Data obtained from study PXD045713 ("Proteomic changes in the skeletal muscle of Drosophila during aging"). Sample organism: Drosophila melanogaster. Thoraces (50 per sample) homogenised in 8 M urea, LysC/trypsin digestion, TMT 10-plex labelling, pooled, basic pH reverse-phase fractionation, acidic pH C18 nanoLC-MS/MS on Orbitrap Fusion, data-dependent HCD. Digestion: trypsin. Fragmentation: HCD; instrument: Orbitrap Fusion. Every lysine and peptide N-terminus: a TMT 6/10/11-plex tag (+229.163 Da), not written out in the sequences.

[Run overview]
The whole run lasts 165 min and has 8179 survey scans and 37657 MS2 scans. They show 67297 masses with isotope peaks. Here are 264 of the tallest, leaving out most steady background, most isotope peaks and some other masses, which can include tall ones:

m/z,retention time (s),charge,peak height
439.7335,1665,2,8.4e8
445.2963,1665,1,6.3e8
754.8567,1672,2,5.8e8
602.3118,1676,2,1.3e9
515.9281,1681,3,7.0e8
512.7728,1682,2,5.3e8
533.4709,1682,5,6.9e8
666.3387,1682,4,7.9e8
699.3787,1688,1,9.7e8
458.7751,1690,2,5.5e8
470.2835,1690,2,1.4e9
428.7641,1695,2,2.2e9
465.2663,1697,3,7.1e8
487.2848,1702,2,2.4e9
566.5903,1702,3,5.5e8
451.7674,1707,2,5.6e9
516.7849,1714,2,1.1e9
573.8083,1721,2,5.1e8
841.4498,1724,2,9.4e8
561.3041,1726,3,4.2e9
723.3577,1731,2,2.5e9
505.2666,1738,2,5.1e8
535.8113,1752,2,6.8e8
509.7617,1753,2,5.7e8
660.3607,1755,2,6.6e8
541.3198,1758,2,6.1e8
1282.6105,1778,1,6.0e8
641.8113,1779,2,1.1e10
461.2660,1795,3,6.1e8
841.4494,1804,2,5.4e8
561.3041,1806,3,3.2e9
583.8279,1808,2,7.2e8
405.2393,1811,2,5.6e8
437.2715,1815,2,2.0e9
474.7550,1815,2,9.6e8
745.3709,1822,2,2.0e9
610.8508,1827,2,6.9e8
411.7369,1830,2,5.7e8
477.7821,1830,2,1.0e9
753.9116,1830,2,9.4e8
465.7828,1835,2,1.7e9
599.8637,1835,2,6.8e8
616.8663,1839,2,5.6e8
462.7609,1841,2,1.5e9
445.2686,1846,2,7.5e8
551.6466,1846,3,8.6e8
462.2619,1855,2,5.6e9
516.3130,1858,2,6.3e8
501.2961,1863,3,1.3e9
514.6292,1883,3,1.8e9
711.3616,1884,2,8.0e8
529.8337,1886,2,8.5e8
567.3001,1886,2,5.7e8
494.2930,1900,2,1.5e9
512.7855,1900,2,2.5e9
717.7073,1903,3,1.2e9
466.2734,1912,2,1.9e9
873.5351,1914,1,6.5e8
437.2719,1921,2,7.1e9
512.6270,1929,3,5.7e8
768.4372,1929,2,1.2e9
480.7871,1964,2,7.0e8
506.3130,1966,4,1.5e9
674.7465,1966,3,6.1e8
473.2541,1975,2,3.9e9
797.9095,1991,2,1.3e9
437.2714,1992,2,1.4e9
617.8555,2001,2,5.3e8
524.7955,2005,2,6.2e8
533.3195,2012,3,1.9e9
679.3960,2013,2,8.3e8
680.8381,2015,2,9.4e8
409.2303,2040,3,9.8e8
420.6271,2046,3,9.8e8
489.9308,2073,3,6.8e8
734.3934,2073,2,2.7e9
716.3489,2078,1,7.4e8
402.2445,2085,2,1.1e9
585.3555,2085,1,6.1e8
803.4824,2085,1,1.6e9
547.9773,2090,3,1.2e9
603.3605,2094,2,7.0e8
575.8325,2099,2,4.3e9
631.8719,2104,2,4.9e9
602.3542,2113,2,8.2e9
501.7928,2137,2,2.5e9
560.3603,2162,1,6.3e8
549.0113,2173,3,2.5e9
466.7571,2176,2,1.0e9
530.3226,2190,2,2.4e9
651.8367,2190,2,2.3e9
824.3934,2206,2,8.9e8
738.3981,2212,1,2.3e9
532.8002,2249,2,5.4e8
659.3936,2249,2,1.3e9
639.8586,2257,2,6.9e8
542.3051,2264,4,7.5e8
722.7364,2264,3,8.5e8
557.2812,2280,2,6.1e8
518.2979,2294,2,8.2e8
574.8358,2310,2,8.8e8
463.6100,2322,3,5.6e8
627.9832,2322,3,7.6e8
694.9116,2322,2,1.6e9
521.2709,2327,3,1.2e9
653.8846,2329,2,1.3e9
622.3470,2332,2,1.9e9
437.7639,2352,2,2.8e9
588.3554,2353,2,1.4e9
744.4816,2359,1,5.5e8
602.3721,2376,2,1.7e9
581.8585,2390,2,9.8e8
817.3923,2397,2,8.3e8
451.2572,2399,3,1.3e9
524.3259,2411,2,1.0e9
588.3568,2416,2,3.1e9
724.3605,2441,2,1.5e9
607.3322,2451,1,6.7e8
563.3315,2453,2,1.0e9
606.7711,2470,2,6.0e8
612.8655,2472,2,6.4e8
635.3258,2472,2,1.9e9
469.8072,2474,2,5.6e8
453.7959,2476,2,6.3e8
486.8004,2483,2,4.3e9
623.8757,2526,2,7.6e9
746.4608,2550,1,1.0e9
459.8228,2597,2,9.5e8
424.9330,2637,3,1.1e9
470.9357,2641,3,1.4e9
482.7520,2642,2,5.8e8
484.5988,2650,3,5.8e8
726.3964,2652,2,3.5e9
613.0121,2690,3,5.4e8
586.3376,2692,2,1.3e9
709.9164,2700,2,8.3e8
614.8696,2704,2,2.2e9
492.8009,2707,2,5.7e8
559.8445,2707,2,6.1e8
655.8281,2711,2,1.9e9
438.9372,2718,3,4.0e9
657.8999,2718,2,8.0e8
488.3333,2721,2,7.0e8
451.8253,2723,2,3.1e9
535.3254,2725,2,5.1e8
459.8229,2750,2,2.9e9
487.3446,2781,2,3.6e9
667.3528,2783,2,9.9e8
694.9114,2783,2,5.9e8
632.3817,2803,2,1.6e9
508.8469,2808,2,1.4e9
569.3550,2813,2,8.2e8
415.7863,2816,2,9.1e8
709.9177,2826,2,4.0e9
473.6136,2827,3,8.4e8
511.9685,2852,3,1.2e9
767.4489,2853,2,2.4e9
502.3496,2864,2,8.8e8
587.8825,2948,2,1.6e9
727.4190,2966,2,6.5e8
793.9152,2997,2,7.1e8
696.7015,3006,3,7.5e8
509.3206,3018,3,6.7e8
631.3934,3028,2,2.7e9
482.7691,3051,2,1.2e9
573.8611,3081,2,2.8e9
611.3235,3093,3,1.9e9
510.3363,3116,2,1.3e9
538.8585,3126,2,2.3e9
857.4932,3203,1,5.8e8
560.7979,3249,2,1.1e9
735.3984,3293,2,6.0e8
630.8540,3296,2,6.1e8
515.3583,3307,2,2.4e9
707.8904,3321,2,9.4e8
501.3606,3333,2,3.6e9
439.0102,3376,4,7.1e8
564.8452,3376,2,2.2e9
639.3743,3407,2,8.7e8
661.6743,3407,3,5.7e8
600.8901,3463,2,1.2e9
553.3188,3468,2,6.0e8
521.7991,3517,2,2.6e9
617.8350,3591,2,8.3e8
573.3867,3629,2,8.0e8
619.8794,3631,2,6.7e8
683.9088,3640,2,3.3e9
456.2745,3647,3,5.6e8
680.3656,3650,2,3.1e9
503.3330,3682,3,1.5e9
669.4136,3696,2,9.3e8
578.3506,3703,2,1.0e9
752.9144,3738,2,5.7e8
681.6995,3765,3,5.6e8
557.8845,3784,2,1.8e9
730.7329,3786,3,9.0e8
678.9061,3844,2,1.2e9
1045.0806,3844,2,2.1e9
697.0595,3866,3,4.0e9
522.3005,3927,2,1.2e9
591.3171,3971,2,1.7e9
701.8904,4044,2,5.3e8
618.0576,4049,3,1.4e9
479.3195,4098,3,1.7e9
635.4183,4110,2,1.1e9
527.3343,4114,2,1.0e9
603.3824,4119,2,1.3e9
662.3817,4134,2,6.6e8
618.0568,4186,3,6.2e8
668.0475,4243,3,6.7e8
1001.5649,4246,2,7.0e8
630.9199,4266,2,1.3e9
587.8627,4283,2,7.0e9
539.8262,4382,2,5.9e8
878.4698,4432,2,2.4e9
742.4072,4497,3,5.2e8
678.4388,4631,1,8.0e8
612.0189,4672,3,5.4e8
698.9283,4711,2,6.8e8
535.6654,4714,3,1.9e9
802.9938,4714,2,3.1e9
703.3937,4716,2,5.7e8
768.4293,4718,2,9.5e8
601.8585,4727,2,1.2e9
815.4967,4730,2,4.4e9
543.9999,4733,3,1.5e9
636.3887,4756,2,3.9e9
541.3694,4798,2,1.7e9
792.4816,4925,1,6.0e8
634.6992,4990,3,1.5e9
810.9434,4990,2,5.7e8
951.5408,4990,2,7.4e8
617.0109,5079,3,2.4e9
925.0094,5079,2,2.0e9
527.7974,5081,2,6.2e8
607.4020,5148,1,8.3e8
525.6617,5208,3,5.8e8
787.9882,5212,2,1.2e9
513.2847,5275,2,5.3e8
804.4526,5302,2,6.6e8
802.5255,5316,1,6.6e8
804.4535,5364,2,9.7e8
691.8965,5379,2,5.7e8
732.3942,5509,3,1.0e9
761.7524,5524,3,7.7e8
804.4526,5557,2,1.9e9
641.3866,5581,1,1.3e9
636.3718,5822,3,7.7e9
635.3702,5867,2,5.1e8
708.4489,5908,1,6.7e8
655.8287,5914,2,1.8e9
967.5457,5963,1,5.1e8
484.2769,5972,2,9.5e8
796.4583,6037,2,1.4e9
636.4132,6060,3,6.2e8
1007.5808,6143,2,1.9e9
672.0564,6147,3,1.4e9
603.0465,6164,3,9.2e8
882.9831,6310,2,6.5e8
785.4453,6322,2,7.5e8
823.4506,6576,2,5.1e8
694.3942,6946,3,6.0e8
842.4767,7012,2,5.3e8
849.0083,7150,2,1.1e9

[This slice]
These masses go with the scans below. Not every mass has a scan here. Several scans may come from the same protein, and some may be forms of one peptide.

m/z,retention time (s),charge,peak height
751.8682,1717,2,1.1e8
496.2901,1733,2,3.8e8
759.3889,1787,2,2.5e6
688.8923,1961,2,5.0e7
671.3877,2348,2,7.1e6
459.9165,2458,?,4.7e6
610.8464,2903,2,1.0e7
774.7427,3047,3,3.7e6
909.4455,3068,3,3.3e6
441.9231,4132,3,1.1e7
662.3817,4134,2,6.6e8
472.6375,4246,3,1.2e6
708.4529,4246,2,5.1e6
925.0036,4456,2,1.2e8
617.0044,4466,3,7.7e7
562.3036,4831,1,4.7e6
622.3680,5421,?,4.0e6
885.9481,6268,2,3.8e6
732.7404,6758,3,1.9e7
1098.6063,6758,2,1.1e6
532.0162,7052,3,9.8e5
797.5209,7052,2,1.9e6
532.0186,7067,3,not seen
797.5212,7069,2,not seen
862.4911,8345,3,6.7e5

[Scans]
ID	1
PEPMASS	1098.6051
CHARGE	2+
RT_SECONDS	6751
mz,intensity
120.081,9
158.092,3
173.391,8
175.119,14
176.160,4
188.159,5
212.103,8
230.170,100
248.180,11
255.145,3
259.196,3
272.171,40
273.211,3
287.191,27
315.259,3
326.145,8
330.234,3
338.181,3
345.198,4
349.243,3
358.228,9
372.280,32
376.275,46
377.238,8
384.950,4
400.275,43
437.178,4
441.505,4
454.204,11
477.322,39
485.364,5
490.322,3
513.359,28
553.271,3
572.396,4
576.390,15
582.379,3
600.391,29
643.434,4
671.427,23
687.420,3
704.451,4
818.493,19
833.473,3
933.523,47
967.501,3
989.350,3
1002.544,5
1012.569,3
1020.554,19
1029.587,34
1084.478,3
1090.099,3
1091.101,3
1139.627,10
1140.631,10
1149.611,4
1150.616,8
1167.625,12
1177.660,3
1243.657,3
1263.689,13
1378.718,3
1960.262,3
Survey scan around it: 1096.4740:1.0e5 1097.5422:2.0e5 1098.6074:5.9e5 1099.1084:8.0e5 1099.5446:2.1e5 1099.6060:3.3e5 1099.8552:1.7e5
Identified fragments:
376.275	y1
477.322	y2
576.390	y3
704.451	y4
1029.587	y7
1263.689	y9
287.191	b1
400.275	b2
513.359	b3
600.391	b4
671.427	b5
818.493	b6
933.523	b7
1020.554	b8
1167.625	b9
1378.718	b11
687.420	y4-NH3
1012.569	y7-NH3
582.379	b4-H2O
1002.544	b8-H2O
1149.611	b9-H2O
259.196	a1
372.280	a2
485.364	a3
572.396	a4
643.434	a5
1139.627	a9
1090.099	parent-NH3(2+)
212.103	int(PN)
326.145	int(PNN)
454.204	int(PNNQ)
553.271	int(PNNQV)
120.081	imm(F)
230.170	cleaved tag
1140.631	a9 13C
Ranked matches:
  GILSAFDSFPNNQVTK | near certain, 99%

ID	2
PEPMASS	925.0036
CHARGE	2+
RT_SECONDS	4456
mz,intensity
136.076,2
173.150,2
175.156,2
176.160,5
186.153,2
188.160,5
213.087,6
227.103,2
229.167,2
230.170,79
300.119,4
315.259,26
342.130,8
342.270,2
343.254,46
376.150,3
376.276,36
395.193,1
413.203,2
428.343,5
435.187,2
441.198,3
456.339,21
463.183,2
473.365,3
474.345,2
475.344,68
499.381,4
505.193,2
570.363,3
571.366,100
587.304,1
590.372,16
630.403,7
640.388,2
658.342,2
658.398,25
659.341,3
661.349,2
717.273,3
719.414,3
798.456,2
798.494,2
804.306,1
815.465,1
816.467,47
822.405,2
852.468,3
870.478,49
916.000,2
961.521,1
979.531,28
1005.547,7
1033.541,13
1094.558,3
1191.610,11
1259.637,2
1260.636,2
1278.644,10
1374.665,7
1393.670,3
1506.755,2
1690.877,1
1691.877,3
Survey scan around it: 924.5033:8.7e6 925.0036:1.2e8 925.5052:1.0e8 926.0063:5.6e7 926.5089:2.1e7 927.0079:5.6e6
Identified fragments:
376.276	y1
475.344	y2
590.372	y3
719.414	y4
816.467	y5
979.531	y6
1094.558	y7
1191.610	y8
1278.644	y9
1393.670	y10
1506.755	y11
343.254	b1
456.339	b2
571.366	b3
658.398	b4
870.478	b6
1033.541	b7
1259.637	b9
1374.665	b10
798.456	y5-H2O
961.521	y6-H2O
587.304	y8-H2O(2+)
1260.636	y9-H2O
640.388	b4-H2O
852.468	b6-H2O
315.259	a1
428.343	a2
630.403	a4
1005.547	a7
916.000	parent-H2O(2+)
213.087	int(PD)
227.103	int(PE)
300.119	int(DSP)
342.130	int(PED)
376.150	int(PDY)
413.203	int(LDSP)
441.198	int(PEDV)
463.183	int(SPDY)
505.193	int(DYPE)
717.273	int(PDYPED)
136.076	imm(Y)
230.170	cleaved tag
Ranked matches:
  LLDSPDYPEDVK | near certain, 99%

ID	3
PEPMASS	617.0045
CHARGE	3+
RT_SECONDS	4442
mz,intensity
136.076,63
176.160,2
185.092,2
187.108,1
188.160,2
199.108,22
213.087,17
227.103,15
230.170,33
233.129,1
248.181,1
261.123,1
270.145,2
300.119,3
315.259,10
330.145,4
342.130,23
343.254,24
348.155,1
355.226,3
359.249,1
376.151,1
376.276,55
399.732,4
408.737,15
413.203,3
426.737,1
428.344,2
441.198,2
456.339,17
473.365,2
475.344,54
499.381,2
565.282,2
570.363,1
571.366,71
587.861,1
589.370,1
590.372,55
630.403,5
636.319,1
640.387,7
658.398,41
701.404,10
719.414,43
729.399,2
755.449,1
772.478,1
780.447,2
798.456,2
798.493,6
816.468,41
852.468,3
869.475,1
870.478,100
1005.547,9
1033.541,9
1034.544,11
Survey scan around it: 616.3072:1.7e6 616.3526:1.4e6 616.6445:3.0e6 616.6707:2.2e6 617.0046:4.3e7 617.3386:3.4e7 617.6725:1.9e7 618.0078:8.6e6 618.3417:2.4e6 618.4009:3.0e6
Same neutral mass as scan 2, in a different charge state and at about the same time. Recurring here: scan 2's b4, b6, b7, y1, y2, y3, y4 and y5.
Identified fragments:
376.276	y1
475.344	y2
590.372	y3
719.414	y4
816.468	y5
408.737	y5(2+)
343.254	b1
456.339	b2
571.366	b3
658.398	b4
755.449	b5
870.478	b6
1033.541	b7
359.249	y1-NH3
701.404	y4-H2O
798.456	y5-H2O
399.732	y5-H2O(2+)
640.387	b4-H2O
852.468	b6-H2O
315.259	a1
428.344	a2
630.403	a4
1005.547	a7
185.092	int(SP)
199.108	int(PE-CO)
213.087	int(PD)
227.103	int(PE)
233.129	int(YP-CO)
261.123	int(YP)
300.119	int(DSP)
342.130	int(PED)
376.151	int(PDY)
413.203	int(LDSP)
441.198	int(PEDV)
136.076	imm(Y)
230.170	cleaved tag
1034.544	b7 13C
Ranked matches:
  LLDSPDYPEDVK | near certain, 99%

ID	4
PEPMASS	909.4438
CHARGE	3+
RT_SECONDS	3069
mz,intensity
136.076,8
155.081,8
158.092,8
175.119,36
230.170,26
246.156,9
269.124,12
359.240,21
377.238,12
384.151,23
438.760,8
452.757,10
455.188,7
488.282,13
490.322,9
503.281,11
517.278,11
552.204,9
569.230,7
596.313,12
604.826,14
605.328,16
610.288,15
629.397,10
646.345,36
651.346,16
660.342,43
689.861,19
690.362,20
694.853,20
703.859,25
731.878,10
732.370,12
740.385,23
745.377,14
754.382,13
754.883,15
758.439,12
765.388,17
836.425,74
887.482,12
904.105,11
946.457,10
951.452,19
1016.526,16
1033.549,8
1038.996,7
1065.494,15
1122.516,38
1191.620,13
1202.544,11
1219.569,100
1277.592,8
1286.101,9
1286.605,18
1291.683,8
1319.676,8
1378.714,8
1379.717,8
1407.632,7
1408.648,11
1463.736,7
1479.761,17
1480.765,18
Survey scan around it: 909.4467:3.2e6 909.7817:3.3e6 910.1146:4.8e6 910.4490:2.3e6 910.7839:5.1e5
Identified fragments:
175.119	y1
246.156	y2
359.240	y3
488.282	y4
651.346	y5
765.388	y6
836.425	y7
951.452	y8
1065.494	y9
1122.516	y10
1219.569	y11
610.288	y11(2+)
377.238	b1
490.322	b2
452.757	b5(2+)
1033.549	b6
517.278	b6(2+)
1191.620	b8
596.313	b8(2+)
1319.676	b9
660.342	b9(2+)
703.859	b10(2+)
754.382	b11(2+)
158.092	y1-NH3
1202.544	y11-NH3
629.397	b3-NH3
758.439	b4-NH3
887.482	b5-NH3
1016.526	b6-NH3
694.853	b10-H2O(2+)
745.377	b11-H2O(2+)
1291.683	a9
155.081	int(PG)
269.124	int(PGN)
384.151	int(PGND)
455.188	int(PGNDA)
569.230	int(PGNDAN)
136.076	imm(Y)
230.170	cleaved tag
754.883	b11(2+) 13C
Ranked matches:
  FLREEETGQSTPGNDANYELAR | near certain, 99%

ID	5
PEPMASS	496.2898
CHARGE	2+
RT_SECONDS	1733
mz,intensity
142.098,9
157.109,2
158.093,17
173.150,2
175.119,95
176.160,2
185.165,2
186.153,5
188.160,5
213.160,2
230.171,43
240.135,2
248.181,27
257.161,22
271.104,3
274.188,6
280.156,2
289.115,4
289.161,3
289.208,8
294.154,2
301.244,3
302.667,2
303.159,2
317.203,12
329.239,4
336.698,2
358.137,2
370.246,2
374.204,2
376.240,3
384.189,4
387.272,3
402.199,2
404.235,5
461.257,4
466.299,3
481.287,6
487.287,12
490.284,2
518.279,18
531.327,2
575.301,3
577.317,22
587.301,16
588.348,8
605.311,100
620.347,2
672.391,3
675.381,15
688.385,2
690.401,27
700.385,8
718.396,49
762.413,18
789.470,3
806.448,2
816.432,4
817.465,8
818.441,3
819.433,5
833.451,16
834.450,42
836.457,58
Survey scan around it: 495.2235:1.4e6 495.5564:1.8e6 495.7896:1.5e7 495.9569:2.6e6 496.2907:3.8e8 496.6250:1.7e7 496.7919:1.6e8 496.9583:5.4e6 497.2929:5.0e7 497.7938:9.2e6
Identified fragments:
175.119	y1
274.188	y2
387.272	y3
531.327	y5
588.348	y6
675.381	y7
317.203	b1
404.235	b2
461.257	b3
518.279	b4
605.311	b5
718.396	b6
817.465	b7
157.109	y1-H2O
158.093	y1-NH3
257.161	y2-NH3
370.246	y3-NH3
587.301	b5-H2O
700.385	b6-H2O
289.208	a1
376.240	a2
490.284	a4
577.317	a5
690.401	a6
789.470	a7
487.287	parent-H2O(2+)
185.165	int(IV-CO)
213.160	int(IV)
289.115	int(SGGS)
230.171	cleaved tag
Ranked matches:
  SSGGSIVR | near certain, 99%

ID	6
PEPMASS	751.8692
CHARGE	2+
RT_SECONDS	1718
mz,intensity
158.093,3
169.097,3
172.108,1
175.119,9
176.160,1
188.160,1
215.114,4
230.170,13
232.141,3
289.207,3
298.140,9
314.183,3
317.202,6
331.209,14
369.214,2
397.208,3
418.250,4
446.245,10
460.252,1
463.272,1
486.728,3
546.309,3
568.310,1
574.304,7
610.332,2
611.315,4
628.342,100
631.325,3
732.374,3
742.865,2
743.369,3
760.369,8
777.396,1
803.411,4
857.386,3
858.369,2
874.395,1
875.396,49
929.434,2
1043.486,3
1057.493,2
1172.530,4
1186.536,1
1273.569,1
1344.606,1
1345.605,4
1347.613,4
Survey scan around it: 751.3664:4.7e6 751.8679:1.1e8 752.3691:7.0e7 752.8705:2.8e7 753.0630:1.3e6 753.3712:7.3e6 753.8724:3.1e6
Identified fragments:
175.119	y1
232.141	y2
331.209	y3
460.252	y4
628.342	y6
743.369	y7
929.434	y9
1057.493	y10
1186.536	y11
317.202	b1
446.245	b2
574.304	b3
631.325	b4
760.369	b5
875.396	b6
1043.486	b8
1172.530	b9
158.093	y1-NH3
215.114	y2-NH3
314.183	y3-NH3
610.332	y6-H2O
611.315	y6-NH3
857.386	b6-H2O
858.369	b6-NH3
289.207	a1
418.250	a2
546.309	a3
732.374	a5
742.865	parent-H2O(2+)
169.097	int(PA)
298.140	int(PAE)
397.208	int(PAEV)
230.170	cleaved tag
Ranked matches:
  SEQGEDPAEVGR | near certain, 99%

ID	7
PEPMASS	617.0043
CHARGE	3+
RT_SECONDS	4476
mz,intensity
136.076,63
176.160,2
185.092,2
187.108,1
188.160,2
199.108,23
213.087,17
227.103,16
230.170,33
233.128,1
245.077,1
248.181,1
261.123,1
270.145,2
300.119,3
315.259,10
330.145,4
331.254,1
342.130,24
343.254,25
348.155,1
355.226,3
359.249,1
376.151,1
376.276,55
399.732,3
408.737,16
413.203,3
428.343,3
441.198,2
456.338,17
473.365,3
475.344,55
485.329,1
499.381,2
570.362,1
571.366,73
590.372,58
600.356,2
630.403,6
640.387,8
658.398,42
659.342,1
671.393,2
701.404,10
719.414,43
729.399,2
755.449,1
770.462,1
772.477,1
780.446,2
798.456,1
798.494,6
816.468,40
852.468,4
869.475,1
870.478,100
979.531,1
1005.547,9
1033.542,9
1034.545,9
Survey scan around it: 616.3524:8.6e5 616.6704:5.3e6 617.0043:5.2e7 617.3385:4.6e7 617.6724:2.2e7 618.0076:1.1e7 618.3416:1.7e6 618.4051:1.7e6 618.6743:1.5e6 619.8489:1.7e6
Same precursor as scan 3. The peaks in common include scan 3's b6, b7, y1, y2, y3, y4, y5 and y5(2+).
Identified fragments:
376.276	y1
475.344	y2
590.372	y3
719.414	y4
816.468	y5
408.737	y5(2+)
979.531	y6
343.254	b1
456.338	b2
571.366	b3
658.398	b4
755.449	b5
870.478	b6
1033.542	b7
359.249	y1-NH3
701.404	y4-H2O
798.456	y5-H2O
399.732	y5-H2O(2+)
640.387	b4-H2O
852.468	b6-H2O
315.259	a1
428.343	a2
630.403	a4
1005.547	a7
185.092	int(SP)
199.108	int(PE-CO)
213.087	int(PD)
227.103	int(PE)
233.128	int(YP-CO)
245.077	int(ED)
261.123	int(YP)
300.119	int(DSP)
342.130	int(PED)
376.151	int(PDY)
413.203	int(LDSP)
441.198	int(PEDV)
136.076	imm(Y)
230.170	cleaved tag
1034.545	b7 13C
Ranked matches:
  LLDSPDYPEDVK | near certain, 99%

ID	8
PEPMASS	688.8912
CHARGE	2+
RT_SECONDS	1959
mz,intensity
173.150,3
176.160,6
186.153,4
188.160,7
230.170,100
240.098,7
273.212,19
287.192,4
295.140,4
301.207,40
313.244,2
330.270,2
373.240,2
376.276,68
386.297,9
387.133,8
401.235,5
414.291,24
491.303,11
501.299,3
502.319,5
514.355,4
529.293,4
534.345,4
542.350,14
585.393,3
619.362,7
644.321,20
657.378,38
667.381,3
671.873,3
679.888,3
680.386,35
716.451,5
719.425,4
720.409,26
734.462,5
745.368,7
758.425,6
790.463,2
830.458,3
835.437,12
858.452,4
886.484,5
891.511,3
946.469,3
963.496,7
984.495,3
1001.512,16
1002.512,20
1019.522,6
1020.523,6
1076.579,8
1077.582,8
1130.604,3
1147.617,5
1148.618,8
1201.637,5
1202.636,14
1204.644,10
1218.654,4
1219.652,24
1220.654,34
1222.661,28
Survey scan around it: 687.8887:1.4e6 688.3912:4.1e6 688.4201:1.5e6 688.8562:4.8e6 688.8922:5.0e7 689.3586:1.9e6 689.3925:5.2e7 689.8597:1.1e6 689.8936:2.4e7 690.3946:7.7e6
Identified fragments:
376.276	y1
491.303	y2
619.362	y3
720.409	y4
835.437	y5
963.496	y6
1076.579	y7
301.207	b1
414.291	b2
542.350	b3
657.378	b4
758.425	b5
886.484	b6
1001.512	b7
946.469	y6-NH3
273.212	a1
386.297	a2
514.355	a3
679.888	parent-H2O(2+)
680.386	parent-NH3(2+)
230.170	cleaved tag
1002.512	b7 13C
1077.582	y7 13C
Ranked matches:
  ALQDTQDK | near certain, 99%

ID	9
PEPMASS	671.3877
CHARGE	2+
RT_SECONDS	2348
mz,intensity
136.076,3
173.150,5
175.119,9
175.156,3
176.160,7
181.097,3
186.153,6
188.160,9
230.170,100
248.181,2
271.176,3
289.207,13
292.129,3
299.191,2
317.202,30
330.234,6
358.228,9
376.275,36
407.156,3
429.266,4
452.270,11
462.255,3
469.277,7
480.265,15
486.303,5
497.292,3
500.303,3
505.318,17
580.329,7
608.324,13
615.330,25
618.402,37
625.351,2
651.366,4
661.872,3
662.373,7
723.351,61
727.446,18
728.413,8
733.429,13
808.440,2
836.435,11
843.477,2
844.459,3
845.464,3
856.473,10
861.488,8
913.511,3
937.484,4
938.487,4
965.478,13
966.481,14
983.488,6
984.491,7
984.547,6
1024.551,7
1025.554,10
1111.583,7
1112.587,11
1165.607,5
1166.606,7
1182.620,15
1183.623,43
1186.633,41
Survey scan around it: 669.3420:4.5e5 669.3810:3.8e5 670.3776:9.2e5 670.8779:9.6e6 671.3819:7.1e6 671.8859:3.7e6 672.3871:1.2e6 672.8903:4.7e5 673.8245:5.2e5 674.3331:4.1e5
Identified fragments:
175.119	y1
486.303	y4
727.446	y6
913.511	y8
984.547	y9
358.228	b1
429.266	b2
500.303	b3
615.330	b4
728.413	b5
856.473	b6
271.176	y2-NH3
469.277	y4-NH3
330.234	a1
230.170	cleaved tag
Ranked matches:
  QAADIQPTLR | near certain, 99%
Probable co-eluting peptide: SYQDLEK [z=2] - y1 376.275, b2 480.265, y2 505.318, b3 608.324, y3 618.402, b4 723.351, y4 733.429, b5 836.435, y5 861.488, b6 965.478, y6 1024.551

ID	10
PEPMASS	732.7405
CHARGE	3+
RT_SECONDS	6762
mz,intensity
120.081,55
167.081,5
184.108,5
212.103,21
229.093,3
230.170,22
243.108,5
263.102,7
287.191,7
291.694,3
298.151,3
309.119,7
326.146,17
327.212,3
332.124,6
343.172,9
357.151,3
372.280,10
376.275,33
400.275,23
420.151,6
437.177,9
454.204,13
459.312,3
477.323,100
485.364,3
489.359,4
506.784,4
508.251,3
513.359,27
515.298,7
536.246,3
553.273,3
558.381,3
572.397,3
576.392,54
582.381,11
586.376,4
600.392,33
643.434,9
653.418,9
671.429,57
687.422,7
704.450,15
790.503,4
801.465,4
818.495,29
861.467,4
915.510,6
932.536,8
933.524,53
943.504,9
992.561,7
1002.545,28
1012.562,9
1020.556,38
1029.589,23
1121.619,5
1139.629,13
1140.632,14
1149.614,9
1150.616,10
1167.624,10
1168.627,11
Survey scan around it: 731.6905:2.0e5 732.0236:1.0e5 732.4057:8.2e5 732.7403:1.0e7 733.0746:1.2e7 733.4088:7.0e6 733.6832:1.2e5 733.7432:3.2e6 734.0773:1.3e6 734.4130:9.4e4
Same neutral mass as scan 1, in a different charge state and at about the same time. Recurring here: scan 1's b7, b8, b9, y1, y2, y3, y4 and y7.
Identified fragments:
376.275	y1
477.323	y2
576.392	y3
704.450	y4
932.536	y6
1029.589	y7
515.298	y7(2+)
287.191	b1
400.275	b2
513.359	b3
600.392	b4
671.429	b5
818.495	b6
933.524	b7
1020.556	b8
1167.624	b9
459.312	y2-H2O
558.381	y3-H2O
687.422	y4-NH3
801.465	y5-NH3
1012.562	y7-NH3
506.784	y7-NH3(2+)
582.381	b4-H2O
653.418	b5-H2O
915.510	b7-H2O
1002.545	b8-H2O
1149.614	b9-H2O
372.280	a2
485.364	a3
572.397	a4
643.434	a5
790.503	a6
992.561	a8
1139.629	a9
184.108	int(PN-CO)
212.103	int(PN)
229.093	int(NN)
243.108	int(NQ)
263.102	int(FD)
326.146	int(PNN)
357.151	int(NNQ)
454.204	int(PNNQ)
553.273	int(PNNQV)
120.081	imm(F)
230.170	cleaved tag
1140.632	a9 13C
1150.616	b9-H2O 13C
1168.627	b9 13C
Ranked matches:
  GILSAFDSFPNNQVTK | near certain, 99%

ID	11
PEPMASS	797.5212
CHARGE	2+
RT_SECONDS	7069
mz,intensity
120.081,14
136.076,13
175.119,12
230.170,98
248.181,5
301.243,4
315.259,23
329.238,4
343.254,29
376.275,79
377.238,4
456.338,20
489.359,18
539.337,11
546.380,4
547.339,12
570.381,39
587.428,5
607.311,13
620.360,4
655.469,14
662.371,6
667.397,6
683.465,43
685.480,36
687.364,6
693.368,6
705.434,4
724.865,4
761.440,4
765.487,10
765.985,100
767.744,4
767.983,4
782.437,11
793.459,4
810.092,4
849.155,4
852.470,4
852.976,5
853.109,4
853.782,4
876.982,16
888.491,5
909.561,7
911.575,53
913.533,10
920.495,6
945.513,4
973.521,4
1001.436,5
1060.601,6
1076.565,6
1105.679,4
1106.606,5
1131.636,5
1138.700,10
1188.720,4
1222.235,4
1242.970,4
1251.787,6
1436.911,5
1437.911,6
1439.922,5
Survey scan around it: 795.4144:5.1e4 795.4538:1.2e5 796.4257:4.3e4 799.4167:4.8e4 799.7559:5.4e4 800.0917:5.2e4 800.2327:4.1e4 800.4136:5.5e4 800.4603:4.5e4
Identified fragments:
376.275	y1
489.359	y2
685.480	y4
911.575	y6
1138.700	y8
1251.787	y9
343.254	b1
456.338	b2
570.381	b3
683.465	b4
909.561	b6
1105.679	b8
315.259	a1
655.469	a4
230.170	cleaved tag
Ranked matches:
  LLNLPEPVIK | near certain, 99%

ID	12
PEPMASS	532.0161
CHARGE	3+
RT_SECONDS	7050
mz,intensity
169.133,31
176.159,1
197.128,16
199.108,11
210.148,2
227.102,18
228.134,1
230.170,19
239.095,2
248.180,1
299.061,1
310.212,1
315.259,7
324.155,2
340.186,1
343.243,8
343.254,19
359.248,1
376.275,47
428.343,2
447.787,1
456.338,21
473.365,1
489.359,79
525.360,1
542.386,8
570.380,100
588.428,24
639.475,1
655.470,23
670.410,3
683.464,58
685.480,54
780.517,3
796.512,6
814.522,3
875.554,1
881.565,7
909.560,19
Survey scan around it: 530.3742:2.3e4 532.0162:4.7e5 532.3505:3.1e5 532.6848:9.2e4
The same neutral mass as scan 11, in a different charge state and at about the same time. Recurring here: scan 11's b1, b2, b3, b4, b6, y1, y2 and y4.
Identified fragments:
376.275	y1
489.359	y2
588.428	y3
685.480	y4
343.243	y4(2+)
814.522	y5
343.254	b1
456.338	b2
570.380	b3
683.464	b4
780.517	b5
909.560	b6
359.248	y1-NH3
796.512	y5-H2O
315.259	a1
428.343	a2
542.386	a3
655.470	a4
881.565	a6
169.133	int(PV-CO)
197.128	int(PV)
199.108	int(PE-CO)
227.102	int(PE)
228.134	int(LN)
310.212	int(PVI)
324.155	int(PEP)
340.186	int(LPE)
230.170	cleaved tag
Ranked matches:
  LLNLPEPVIK | near certain, 99%

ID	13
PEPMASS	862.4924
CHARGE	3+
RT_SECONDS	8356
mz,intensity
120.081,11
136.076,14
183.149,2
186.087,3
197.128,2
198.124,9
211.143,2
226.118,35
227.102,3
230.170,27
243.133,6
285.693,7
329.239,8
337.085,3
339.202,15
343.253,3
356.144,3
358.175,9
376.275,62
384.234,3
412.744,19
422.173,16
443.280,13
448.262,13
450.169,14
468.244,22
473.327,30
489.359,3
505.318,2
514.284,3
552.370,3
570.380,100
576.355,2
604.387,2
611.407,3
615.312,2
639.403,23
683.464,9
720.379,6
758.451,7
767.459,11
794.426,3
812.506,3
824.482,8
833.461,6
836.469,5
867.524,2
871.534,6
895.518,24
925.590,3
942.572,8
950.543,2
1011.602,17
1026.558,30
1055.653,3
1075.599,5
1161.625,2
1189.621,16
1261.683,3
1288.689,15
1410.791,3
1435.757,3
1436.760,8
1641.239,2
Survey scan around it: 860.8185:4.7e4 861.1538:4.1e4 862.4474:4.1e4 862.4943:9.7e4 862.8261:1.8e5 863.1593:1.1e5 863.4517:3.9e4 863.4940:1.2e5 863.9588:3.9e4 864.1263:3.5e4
Identified fragments:
376.275	y1
473.327	y2
570.380	y3
285.693	y3(2+)
683.464	y4
812.506	y5
925.590	y6
329.239	b1
443.280	b2
639.403	b4
767.459	b5
824.482	b6
895.518	b7
1026.558	b8
1189.621	b9
1288.689	b10
1435.757	b11
552.370	y3-H2O
611.407	a4
867.524	a7
1161.625	a9
183.149	int(IP-CO)
186.087	int(QG)
197.128	int(PV)
198.124	int(PQ-CO)
211.143	int(IP)
226.118	int(PQ)
243.133	int(IE)
339.202	int(PQI)
468.244	int(PQIE)
120.081	imm(F)
136.076	imm(Y)
230.170	cleaved tag
Ranked matches:
  VNPVQGAMYVFPQIEIPPK | near certain, 99%

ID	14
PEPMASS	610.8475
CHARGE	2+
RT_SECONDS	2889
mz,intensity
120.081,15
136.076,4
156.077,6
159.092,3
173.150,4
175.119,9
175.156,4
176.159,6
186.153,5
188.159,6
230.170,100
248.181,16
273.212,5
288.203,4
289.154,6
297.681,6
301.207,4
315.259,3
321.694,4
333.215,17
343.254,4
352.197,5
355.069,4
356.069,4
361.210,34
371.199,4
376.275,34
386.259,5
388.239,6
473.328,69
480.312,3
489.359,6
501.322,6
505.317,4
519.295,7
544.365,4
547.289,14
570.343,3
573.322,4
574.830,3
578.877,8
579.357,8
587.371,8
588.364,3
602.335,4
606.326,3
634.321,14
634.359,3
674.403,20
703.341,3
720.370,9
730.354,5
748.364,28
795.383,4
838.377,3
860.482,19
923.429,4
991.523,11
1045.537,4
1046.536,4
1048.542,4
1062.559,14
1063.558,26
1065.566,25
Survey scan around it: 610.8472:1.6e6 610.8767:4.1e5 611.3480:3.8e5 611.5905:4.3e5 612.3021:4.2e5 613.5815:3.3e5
Identified fragments:
376.275	y1
473.328	y2
587.371	y3
674.403	y4
547.289	b3
634.321	b4
748.364	b5
570.343	y3-NH3
730.354	b5-H2O
519.295	a3
606.326	a4
720.370	a5
602.335	parent-NH3(2+)
230.170	cleaved tag
Ranked matches:
  ETSSNPK | toss-up, 40%
  other | toss-up, 60%

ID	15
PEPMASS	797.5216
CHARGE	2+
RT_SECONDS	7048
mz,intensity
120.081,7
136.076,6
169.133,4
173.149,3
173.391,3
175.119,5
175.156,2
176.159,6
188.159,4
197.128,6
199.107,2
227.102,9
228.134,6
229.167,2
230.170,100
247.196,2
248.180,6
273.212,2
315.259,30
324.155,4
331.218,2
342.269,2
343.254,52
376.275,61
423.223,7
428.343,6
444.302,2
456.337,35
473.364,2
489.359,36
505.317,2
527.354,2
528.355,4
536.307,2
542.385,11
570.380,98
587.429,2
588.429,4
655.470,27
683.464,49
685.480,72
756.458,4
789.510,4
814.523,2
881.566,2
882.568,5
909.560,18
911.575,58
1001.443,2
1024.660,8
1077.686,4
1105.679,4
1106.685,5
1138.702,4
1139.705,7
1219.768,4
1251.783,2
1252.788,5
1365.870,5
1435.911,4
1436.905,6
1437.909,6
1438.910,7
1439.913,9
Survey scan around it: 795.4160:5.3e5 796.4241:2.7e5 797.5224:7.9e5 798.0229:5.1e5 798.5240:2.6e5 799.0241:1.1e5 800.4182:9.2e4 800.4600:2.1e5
Same precursor as scan 11 and at about the same time. Shared peaks include that scan's b6, b8, y1, y2, y4, y6, y8 and y9.
Identified fragments:
376.275	y1
489.359	y2
588.429	y3
685.480	y4
814.523	y5
911.575	y6
1024.660	y7
1138.702	y8
1251.783	y9
343.254	b1
456.337	b2
570.380	b3
683.464	b4
909.560	b6
1105.679	b8
315.259	a1
428.343	a2
542.385	a3
655.470	a4
881.566	a6
1077.686	a8
169.133	int(PV-CO)
197.128	int(PV)
199.107	int(PE-CO)
227.102	int(PE)
228.134	int(LN)
324.155	int(PEP)
423.223	int(PEPV)
536.307	int(PEPVI)
230.170	cleaved tag
1106.685	b8 13C
Ranked matches:
  LLNLPEPVIK | near certain, 99%

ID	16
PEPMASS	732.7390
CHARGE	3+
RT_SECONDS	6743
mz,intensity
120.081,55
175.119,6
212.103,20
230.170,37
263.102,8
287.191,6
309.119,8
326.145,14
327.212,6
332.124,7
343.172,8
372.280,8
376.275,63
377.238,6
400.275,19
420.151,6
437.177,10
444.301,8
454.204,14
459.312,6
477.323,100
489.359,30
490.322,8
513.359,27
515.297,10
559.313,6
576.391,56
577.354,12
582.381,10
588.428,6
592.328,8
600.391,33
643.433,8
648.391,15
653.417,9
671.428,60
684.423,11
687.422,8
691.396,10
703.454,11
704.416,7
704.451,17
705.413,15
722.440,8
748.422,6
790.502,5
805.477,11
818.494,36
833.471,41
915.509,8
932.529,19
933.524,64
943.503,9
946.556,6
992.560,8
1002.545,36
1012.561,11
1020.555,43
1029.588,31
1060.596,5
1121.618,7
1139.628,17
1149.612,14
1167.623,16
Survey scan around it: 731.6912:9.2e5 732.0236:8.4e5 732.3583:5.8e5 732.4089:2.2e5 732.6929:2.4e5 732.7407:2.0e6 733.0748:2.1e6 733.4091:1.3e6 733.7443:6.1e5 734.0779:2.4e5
Same neutral mass as scan 1, in a different charge state and at about the same time. The peaks in common include scan 1's b7, b8, b9, y1, y2, y3, y4 and y7.
Identified fragments:
376.275	y1
477.323	y2
576.391	y3
704.451	y4
932.529	y6
1029.588	y7
515.297	y7(2+)
287.191	b1
400.275	b2
513.359	b3
600.391	b4
671.428	b5
818.494	b6
933.524	b7
1020.555	b8
1167.623	b9
459.312	y2-H2O
687.422	y4-NH3
1012.561	y7-NH3
582.381	b4-H2O
653.417	b5-H2O
915.509	b7-H2O
1002.545	b8-H2O
1149.612	b9-H2O
372.280	a2
643.433	a5
790.502	a6
992.560	a8
1139.628	a9
212.103	int(PN)
263.102	int(FD)
326.145	int(PNN)
454.204	int(PNNQ)
120.081	imm(F)
230.170	cleaved tag
Ranked matches:
  GILSAFDSFPNNQVTK | near certain, 99%

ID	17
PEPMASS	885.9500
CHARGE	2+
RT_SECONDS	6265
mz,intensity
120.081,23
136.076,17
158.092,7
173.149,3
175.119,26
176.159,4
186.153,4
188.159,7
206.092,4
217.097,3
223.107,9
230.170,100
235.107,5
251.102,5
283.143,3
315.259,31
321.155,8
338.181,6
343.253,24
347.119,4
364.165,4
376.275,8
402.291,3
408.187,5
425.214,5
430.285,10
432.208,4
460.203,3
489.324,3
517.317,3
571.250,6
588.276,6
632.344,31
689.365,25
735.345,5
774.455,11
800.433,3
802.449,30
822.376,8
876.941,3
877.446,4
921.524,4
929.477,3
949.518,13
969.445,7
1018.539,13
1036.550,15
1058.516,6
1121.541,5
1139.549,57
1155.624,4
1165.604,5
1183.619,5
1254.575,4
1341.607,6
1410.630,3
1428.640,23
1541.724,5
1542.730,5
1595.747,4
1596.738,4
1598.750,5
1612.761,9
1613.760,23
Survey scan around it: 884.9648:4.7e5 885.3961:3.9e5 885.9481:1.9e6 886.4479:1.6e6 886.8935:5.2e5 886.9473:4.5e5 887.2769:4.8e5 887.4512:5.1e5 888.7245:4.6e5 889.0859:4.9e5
Identified fragments:
175.119	y1
338.181	y2
425.214	y3
588.276	y4
735.345	y5
822.376	y6
969.445	y7
1139.549	y9
1254.575	y10
1341.607	y11
1428.640	y12
343.253	b1
430.285	b2
517.317	b3
632.344	b4
689.365	b5
802.449	b6
949.518	b7
1036.550	b8
1183.619	b9
158.092	y1-NH3
321.155	y2-NH3
408.187	y3-NH3
571.250	y4-NH3
1121.541	y9-H2O
1410.630	y12-H2O
1018.539	b8-H2O
1165.604	b9-H2O
315.259	a1
402.291	a2
489.324	a3
774.455	a6
921.524	a7
1155.624	a9
876.941	parent-H2O(2+)
217.097	int(FS-H2O)
223.107	int(YS-CO)
235.107	int(FS)
251.102	int(YS)
347.119	int(SSDG)
120.081	imm(F)
136.076	imm(Y)
230.170	cleaved tag
877.446	parent-H2O(2+) 13C
Ranked matches:
  ISSDGIFSFYSYR | near certain, 99%

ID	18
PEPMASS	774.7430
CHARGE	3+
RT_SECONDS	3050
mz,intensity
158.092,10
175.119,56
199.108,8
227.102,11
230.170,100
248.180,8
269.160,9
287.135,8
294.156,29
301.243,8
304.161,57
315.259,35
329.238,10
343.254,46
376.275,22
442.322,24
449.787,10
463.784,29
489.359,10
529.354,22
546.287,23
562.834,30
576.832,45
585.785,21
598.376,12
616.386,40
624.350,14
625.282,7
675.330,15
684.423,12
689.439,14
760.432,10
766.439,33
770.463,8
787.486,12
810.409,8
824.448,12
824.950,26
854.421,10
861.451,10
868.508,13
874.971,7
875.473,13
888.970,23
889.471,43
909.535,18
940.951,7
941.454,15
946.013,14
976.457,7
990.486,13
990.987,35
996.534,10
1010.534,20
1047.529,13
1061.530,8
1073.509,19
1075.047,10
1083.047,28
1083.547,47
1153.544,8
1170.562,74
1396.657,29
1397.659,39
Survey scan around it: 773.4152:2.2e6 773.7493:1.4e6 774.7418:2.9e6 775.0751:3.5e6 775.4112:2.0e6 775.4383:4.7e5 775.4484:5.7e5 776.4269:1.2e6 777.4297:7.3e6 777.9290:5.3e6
Identified fragments:
175.119	y1
304.161	y2
546.287	y4
675.330	y5
976.457	y8
1073.509	y9
1170.562	y10
585.785	y10(2+)
1396.657	y12
940.951	y17(2+)
990.486	y18(2+)
343.254	b1
442.322	b2
529.354	b3
616.386	b4
770.463	b6
463.784	b7(2+)
576.832	b9(2+)
824.448	b14(2+)
888.970	b15(2+)
158.092	y1-NH3
287.135	y2-NH3
1153.544	y10-NH3
598.376	b4-H2O
909.535	b7-NH3
315.259	a1
199.108	int(PT)
227.102	int(PE)
625.282	int(PPTAEE)
230.170	cleaved tag
889.471	b15(2+) 13C
941.454	y17(2+) 13C
1397.659	y12 13C
Ranked matches:
  IVSSPGRPEPPTAEELEER | near certain, 99%

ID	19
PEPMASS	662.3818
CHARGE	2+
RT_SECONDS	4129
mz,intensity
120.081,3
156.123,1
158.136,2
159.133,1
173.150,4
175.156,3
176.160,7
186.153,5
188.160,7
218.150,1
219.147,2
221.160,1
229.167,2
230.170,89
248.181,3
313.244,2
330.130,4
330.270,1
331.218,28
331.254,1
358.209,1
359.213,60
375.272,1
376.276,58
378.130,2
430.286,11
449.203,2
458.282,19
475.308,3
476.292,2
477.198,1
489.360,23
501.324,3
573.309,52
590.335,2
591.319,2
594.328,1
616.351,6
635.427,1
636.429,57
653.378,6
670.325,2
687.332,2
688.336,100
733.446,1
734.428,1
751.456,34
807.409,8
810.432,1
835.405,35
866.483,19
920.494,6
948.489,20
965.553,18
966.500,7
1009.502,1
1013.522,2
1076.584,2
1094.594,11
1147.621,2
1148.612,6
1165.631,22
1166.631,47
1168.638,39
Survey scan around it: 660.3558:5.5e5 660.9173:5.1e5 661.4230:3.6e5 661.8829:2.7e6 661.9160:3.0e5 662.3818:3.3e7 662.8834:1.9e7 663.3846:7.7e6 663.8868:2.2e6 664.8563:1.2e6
Identified fragments:
376.276	y1
489.360	y2
636.429	y3
751.456	y4
866.483	y5
965.553	y6
359.213	b1
458.282	b2
573.309	b3
688.336	b4
835.405	b5
948.489	b6
733.446	y4-H2O
734.428	y4-NH3
670.325	b4-H2O
331.218	a1
430.286	a2
807.409	a5
920.494	a6
653.378	parent-H2O(2+)
330.130	int(VDD)
378.130	int(DDF)
477.198	int(VDDF)
120.081	imm(F)
230.170	cleaved tag
Ranked matches:
  EVDDFLK | near certain, 99%

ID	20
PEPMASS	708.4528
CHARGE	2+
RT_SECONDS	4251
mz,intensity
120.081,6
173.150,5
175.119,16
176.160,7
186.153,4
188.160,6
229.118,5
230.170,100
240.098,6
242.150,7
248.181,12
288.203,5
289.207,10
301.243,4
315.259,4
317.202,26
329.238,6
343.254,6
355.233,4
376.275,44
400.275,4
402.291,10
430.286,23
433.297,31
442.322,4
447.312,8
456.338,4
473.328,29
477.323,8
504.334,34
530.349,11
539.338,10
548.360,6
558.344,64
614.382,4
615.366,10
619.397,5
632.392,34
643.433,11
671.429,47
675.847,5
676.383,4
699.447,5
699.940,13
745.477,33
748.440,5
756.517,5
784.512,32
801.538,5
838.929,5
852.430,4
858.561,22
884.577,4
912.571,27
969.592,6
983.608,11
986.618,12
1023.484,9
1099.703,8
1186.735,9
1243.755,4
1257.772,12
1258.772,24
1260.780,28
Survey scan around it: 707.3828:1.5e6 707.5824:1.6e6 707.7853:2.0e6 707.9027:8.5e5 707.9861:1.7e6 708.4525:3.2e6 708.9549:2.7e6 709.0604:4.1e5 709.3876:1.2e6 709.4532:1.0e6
Identified fragments:
376.275	y1
433.297	y2
504.334	y3
632.392	y4
745.477	y5
858.561	y6
986.618	y7
1099.703	y8
317.202	b1
430.286	b2
558.344	b3
671.429	b4
784.512	b5
912.571	b6
983.608	b7
614.382	y4-H2O
615.366	y4-NH3
969.592	y7-NH3
289.207	a1
402.291	a2
530.349	a3
643.433	a4
756.517	a5
884.577	a6
699.447	parent-H2O(2+)
699.940	parent-NH3(2+)
242.150	int(LQ)
355.233	int(LQL)
230.170	cleaved tag
Ranked matches:
  SLQLLQAGK | near certain, 99%

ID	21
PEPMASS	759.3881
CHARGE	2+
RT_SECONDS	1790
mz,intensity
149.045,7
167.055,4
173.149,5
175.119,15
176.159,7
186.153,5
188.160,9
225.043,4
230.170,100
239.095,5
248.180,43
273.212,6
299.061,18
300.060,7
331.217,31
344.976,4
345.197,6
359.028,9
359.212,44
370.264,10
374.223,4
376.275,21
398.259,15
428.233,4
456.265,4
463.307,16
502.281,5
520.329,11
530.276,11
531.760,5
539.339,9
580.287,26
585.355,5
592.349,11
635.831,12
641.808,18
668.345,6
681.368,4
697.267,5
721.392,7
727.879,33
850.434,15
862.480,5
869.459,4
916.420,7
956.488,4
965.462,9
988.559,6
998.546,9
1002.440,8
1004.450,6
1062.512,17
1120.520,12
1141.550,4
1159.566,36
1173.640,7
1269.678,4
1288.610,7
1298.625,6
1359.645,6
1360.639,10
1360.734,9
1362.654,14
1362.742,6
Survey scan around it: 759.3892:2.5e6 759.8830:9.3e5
Identified fragments:
376.275	y1
463.307	y2
592.349	y3
721.392	y4
850.434	y5
965.462	y6
1062.512	y7
531.760	y7(2+)
1159.566	y8
580.287	y8(2+)
359.212	b1
456.265	b2
668.345	b4
1141.550	y8-H2O
331.217	a1
697.267	int(PPDEEE)
230.170	cleaved tag
Ranked matches:
  EPPDEEESK | near certain, 99%

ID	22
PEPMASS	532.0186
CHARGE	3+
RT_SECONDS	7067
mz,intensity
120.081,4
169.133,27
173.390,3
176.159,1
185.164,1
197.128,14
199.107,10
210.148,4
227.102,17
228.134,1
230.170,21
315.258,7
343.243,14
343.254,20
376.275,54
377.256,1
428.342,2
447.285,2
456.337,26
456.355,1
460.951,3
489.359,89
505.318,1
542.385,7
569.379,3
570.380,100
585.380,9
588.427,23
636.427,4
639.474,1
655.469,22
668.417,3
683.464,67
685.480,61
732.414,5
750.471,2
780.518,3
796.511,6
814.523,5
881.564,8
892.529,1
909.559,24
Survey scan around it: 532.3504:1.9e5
Same neutral mass as scan 15, in a different charge state and at about the same time. Shared peaks include scan 15's b3, b4, b6, y1, y2, y3, y4 and y5.
Identified fragments:
376.275	y1
489.359	y2
588.427	y3
685.480	y4
343.243	y4(2+)
814.523	y5
343.254	b1
456.337	b2
570.380	b3
683.464	b4
780.518	b5
909.559	b6
796.511	y5-H2O
447.285	y6-H2O(2+)
892.529	b6-NH3
315.258	a1
428.342	a2
542.385	a3
655.469	a4
881.564	a6
169.133	int(PV-CO)
197.128	int(PV)
199.107	int(PE-CO)
227.102	int(PE)
228.134	int(LN)
230.170	cleaved tag
Ranked matches:
  LLNLPEPVIK | near certain, 99%

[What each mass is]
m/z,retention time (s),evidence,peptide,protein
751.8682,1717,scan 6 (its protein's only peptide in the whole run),SEQGEDPAEVGR,Pka-R1-RO (rests on one peptide)
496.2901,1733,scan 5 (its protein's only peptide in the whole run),SSGGSIVR,DUF753 domain-containing protein (Q9W2C5) (rests on one peptide)
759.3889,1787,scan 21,EPPDEEESK,blobby
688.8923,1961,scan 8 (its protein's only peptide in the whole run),ALQDTQDK,RE10908p (Q5BIA9) (rests on one peptide)
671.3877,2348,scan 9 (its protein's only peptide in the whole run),QAADIQPTLR,GH26015p (Q7K3N4) (rests on one peptide)
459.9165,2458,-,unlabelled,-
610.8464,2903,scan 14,ETSSNPK (only a guess),"blobby, if the peptide is right"
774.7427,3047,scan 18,IVSSPGRPEPPTAEELEER,blobby
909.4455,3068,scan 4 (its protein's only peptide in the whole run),FLREEETGQSTPGNDANYELAR,Zasp52 (rests on one peptide)
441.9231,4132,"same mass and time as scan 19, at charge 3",EVDDFLK,Protein disulfide-isomerase (Q9TWZ1)
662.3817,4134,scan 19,EVDDFLK,Protein disulfide-isomerase (Q9TWZ1)
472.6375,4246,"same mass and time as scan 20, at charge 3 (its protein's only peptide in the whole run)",SLQLLQAGK,Mical (rests on one peptide)
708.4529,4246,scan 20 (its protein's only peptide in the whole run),SLQLLQAGK,Mical (rests on one peptide)
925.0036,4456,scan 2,LLDSPDYPEDVK,Alat
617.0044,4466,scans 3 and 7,LLDSPDYPEDVK,Alat
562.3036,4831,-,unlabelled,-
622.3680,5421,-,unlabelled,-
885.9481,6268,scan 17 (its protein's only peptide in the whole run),ISSDGIFSFYSYR,CG3107 (rests on one peptide)
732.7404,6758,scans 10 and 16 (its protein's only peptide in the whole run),GILSAFDSFPNNQVTK,PR72 (rests on one peptide)
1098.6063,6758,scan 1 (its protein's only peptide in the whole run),GILSAFDSFPNNQVTK,PR72 (rests on one peptide)
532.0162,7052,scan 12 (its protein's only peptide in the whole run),LLNLPEPVIK,Fntb (rests on one peptide)
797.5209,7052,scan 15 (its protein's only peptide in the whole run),LLNLPEPVIK,Fntb (rests on one peptide)
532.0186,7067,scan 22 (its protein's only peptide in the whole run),LLNLPEPVIK,Fntb (rests on one peptide)
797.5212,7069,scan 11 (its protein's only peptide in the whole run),LLNLPEPVIK,Fntb (rests on one peptide)
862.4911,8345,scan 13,VNPVQGAMYVFPQIEIPPK,Alat

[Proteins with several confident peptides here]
- Scans 2, 3, 7 and 13: 2 peptides of alanine transaminase (Alat, Q9VYD9). These scans cover residues 174-185 and 484-502 of its 575 residues.
- Scans 18 and 21: 2 peptides of TBC1 domain family member 30 (blobby, A0A0B4LH08). These scans cover residues 1208-1216 and 2536-2554 of its 3213 residues. Scan 14 may belong here too.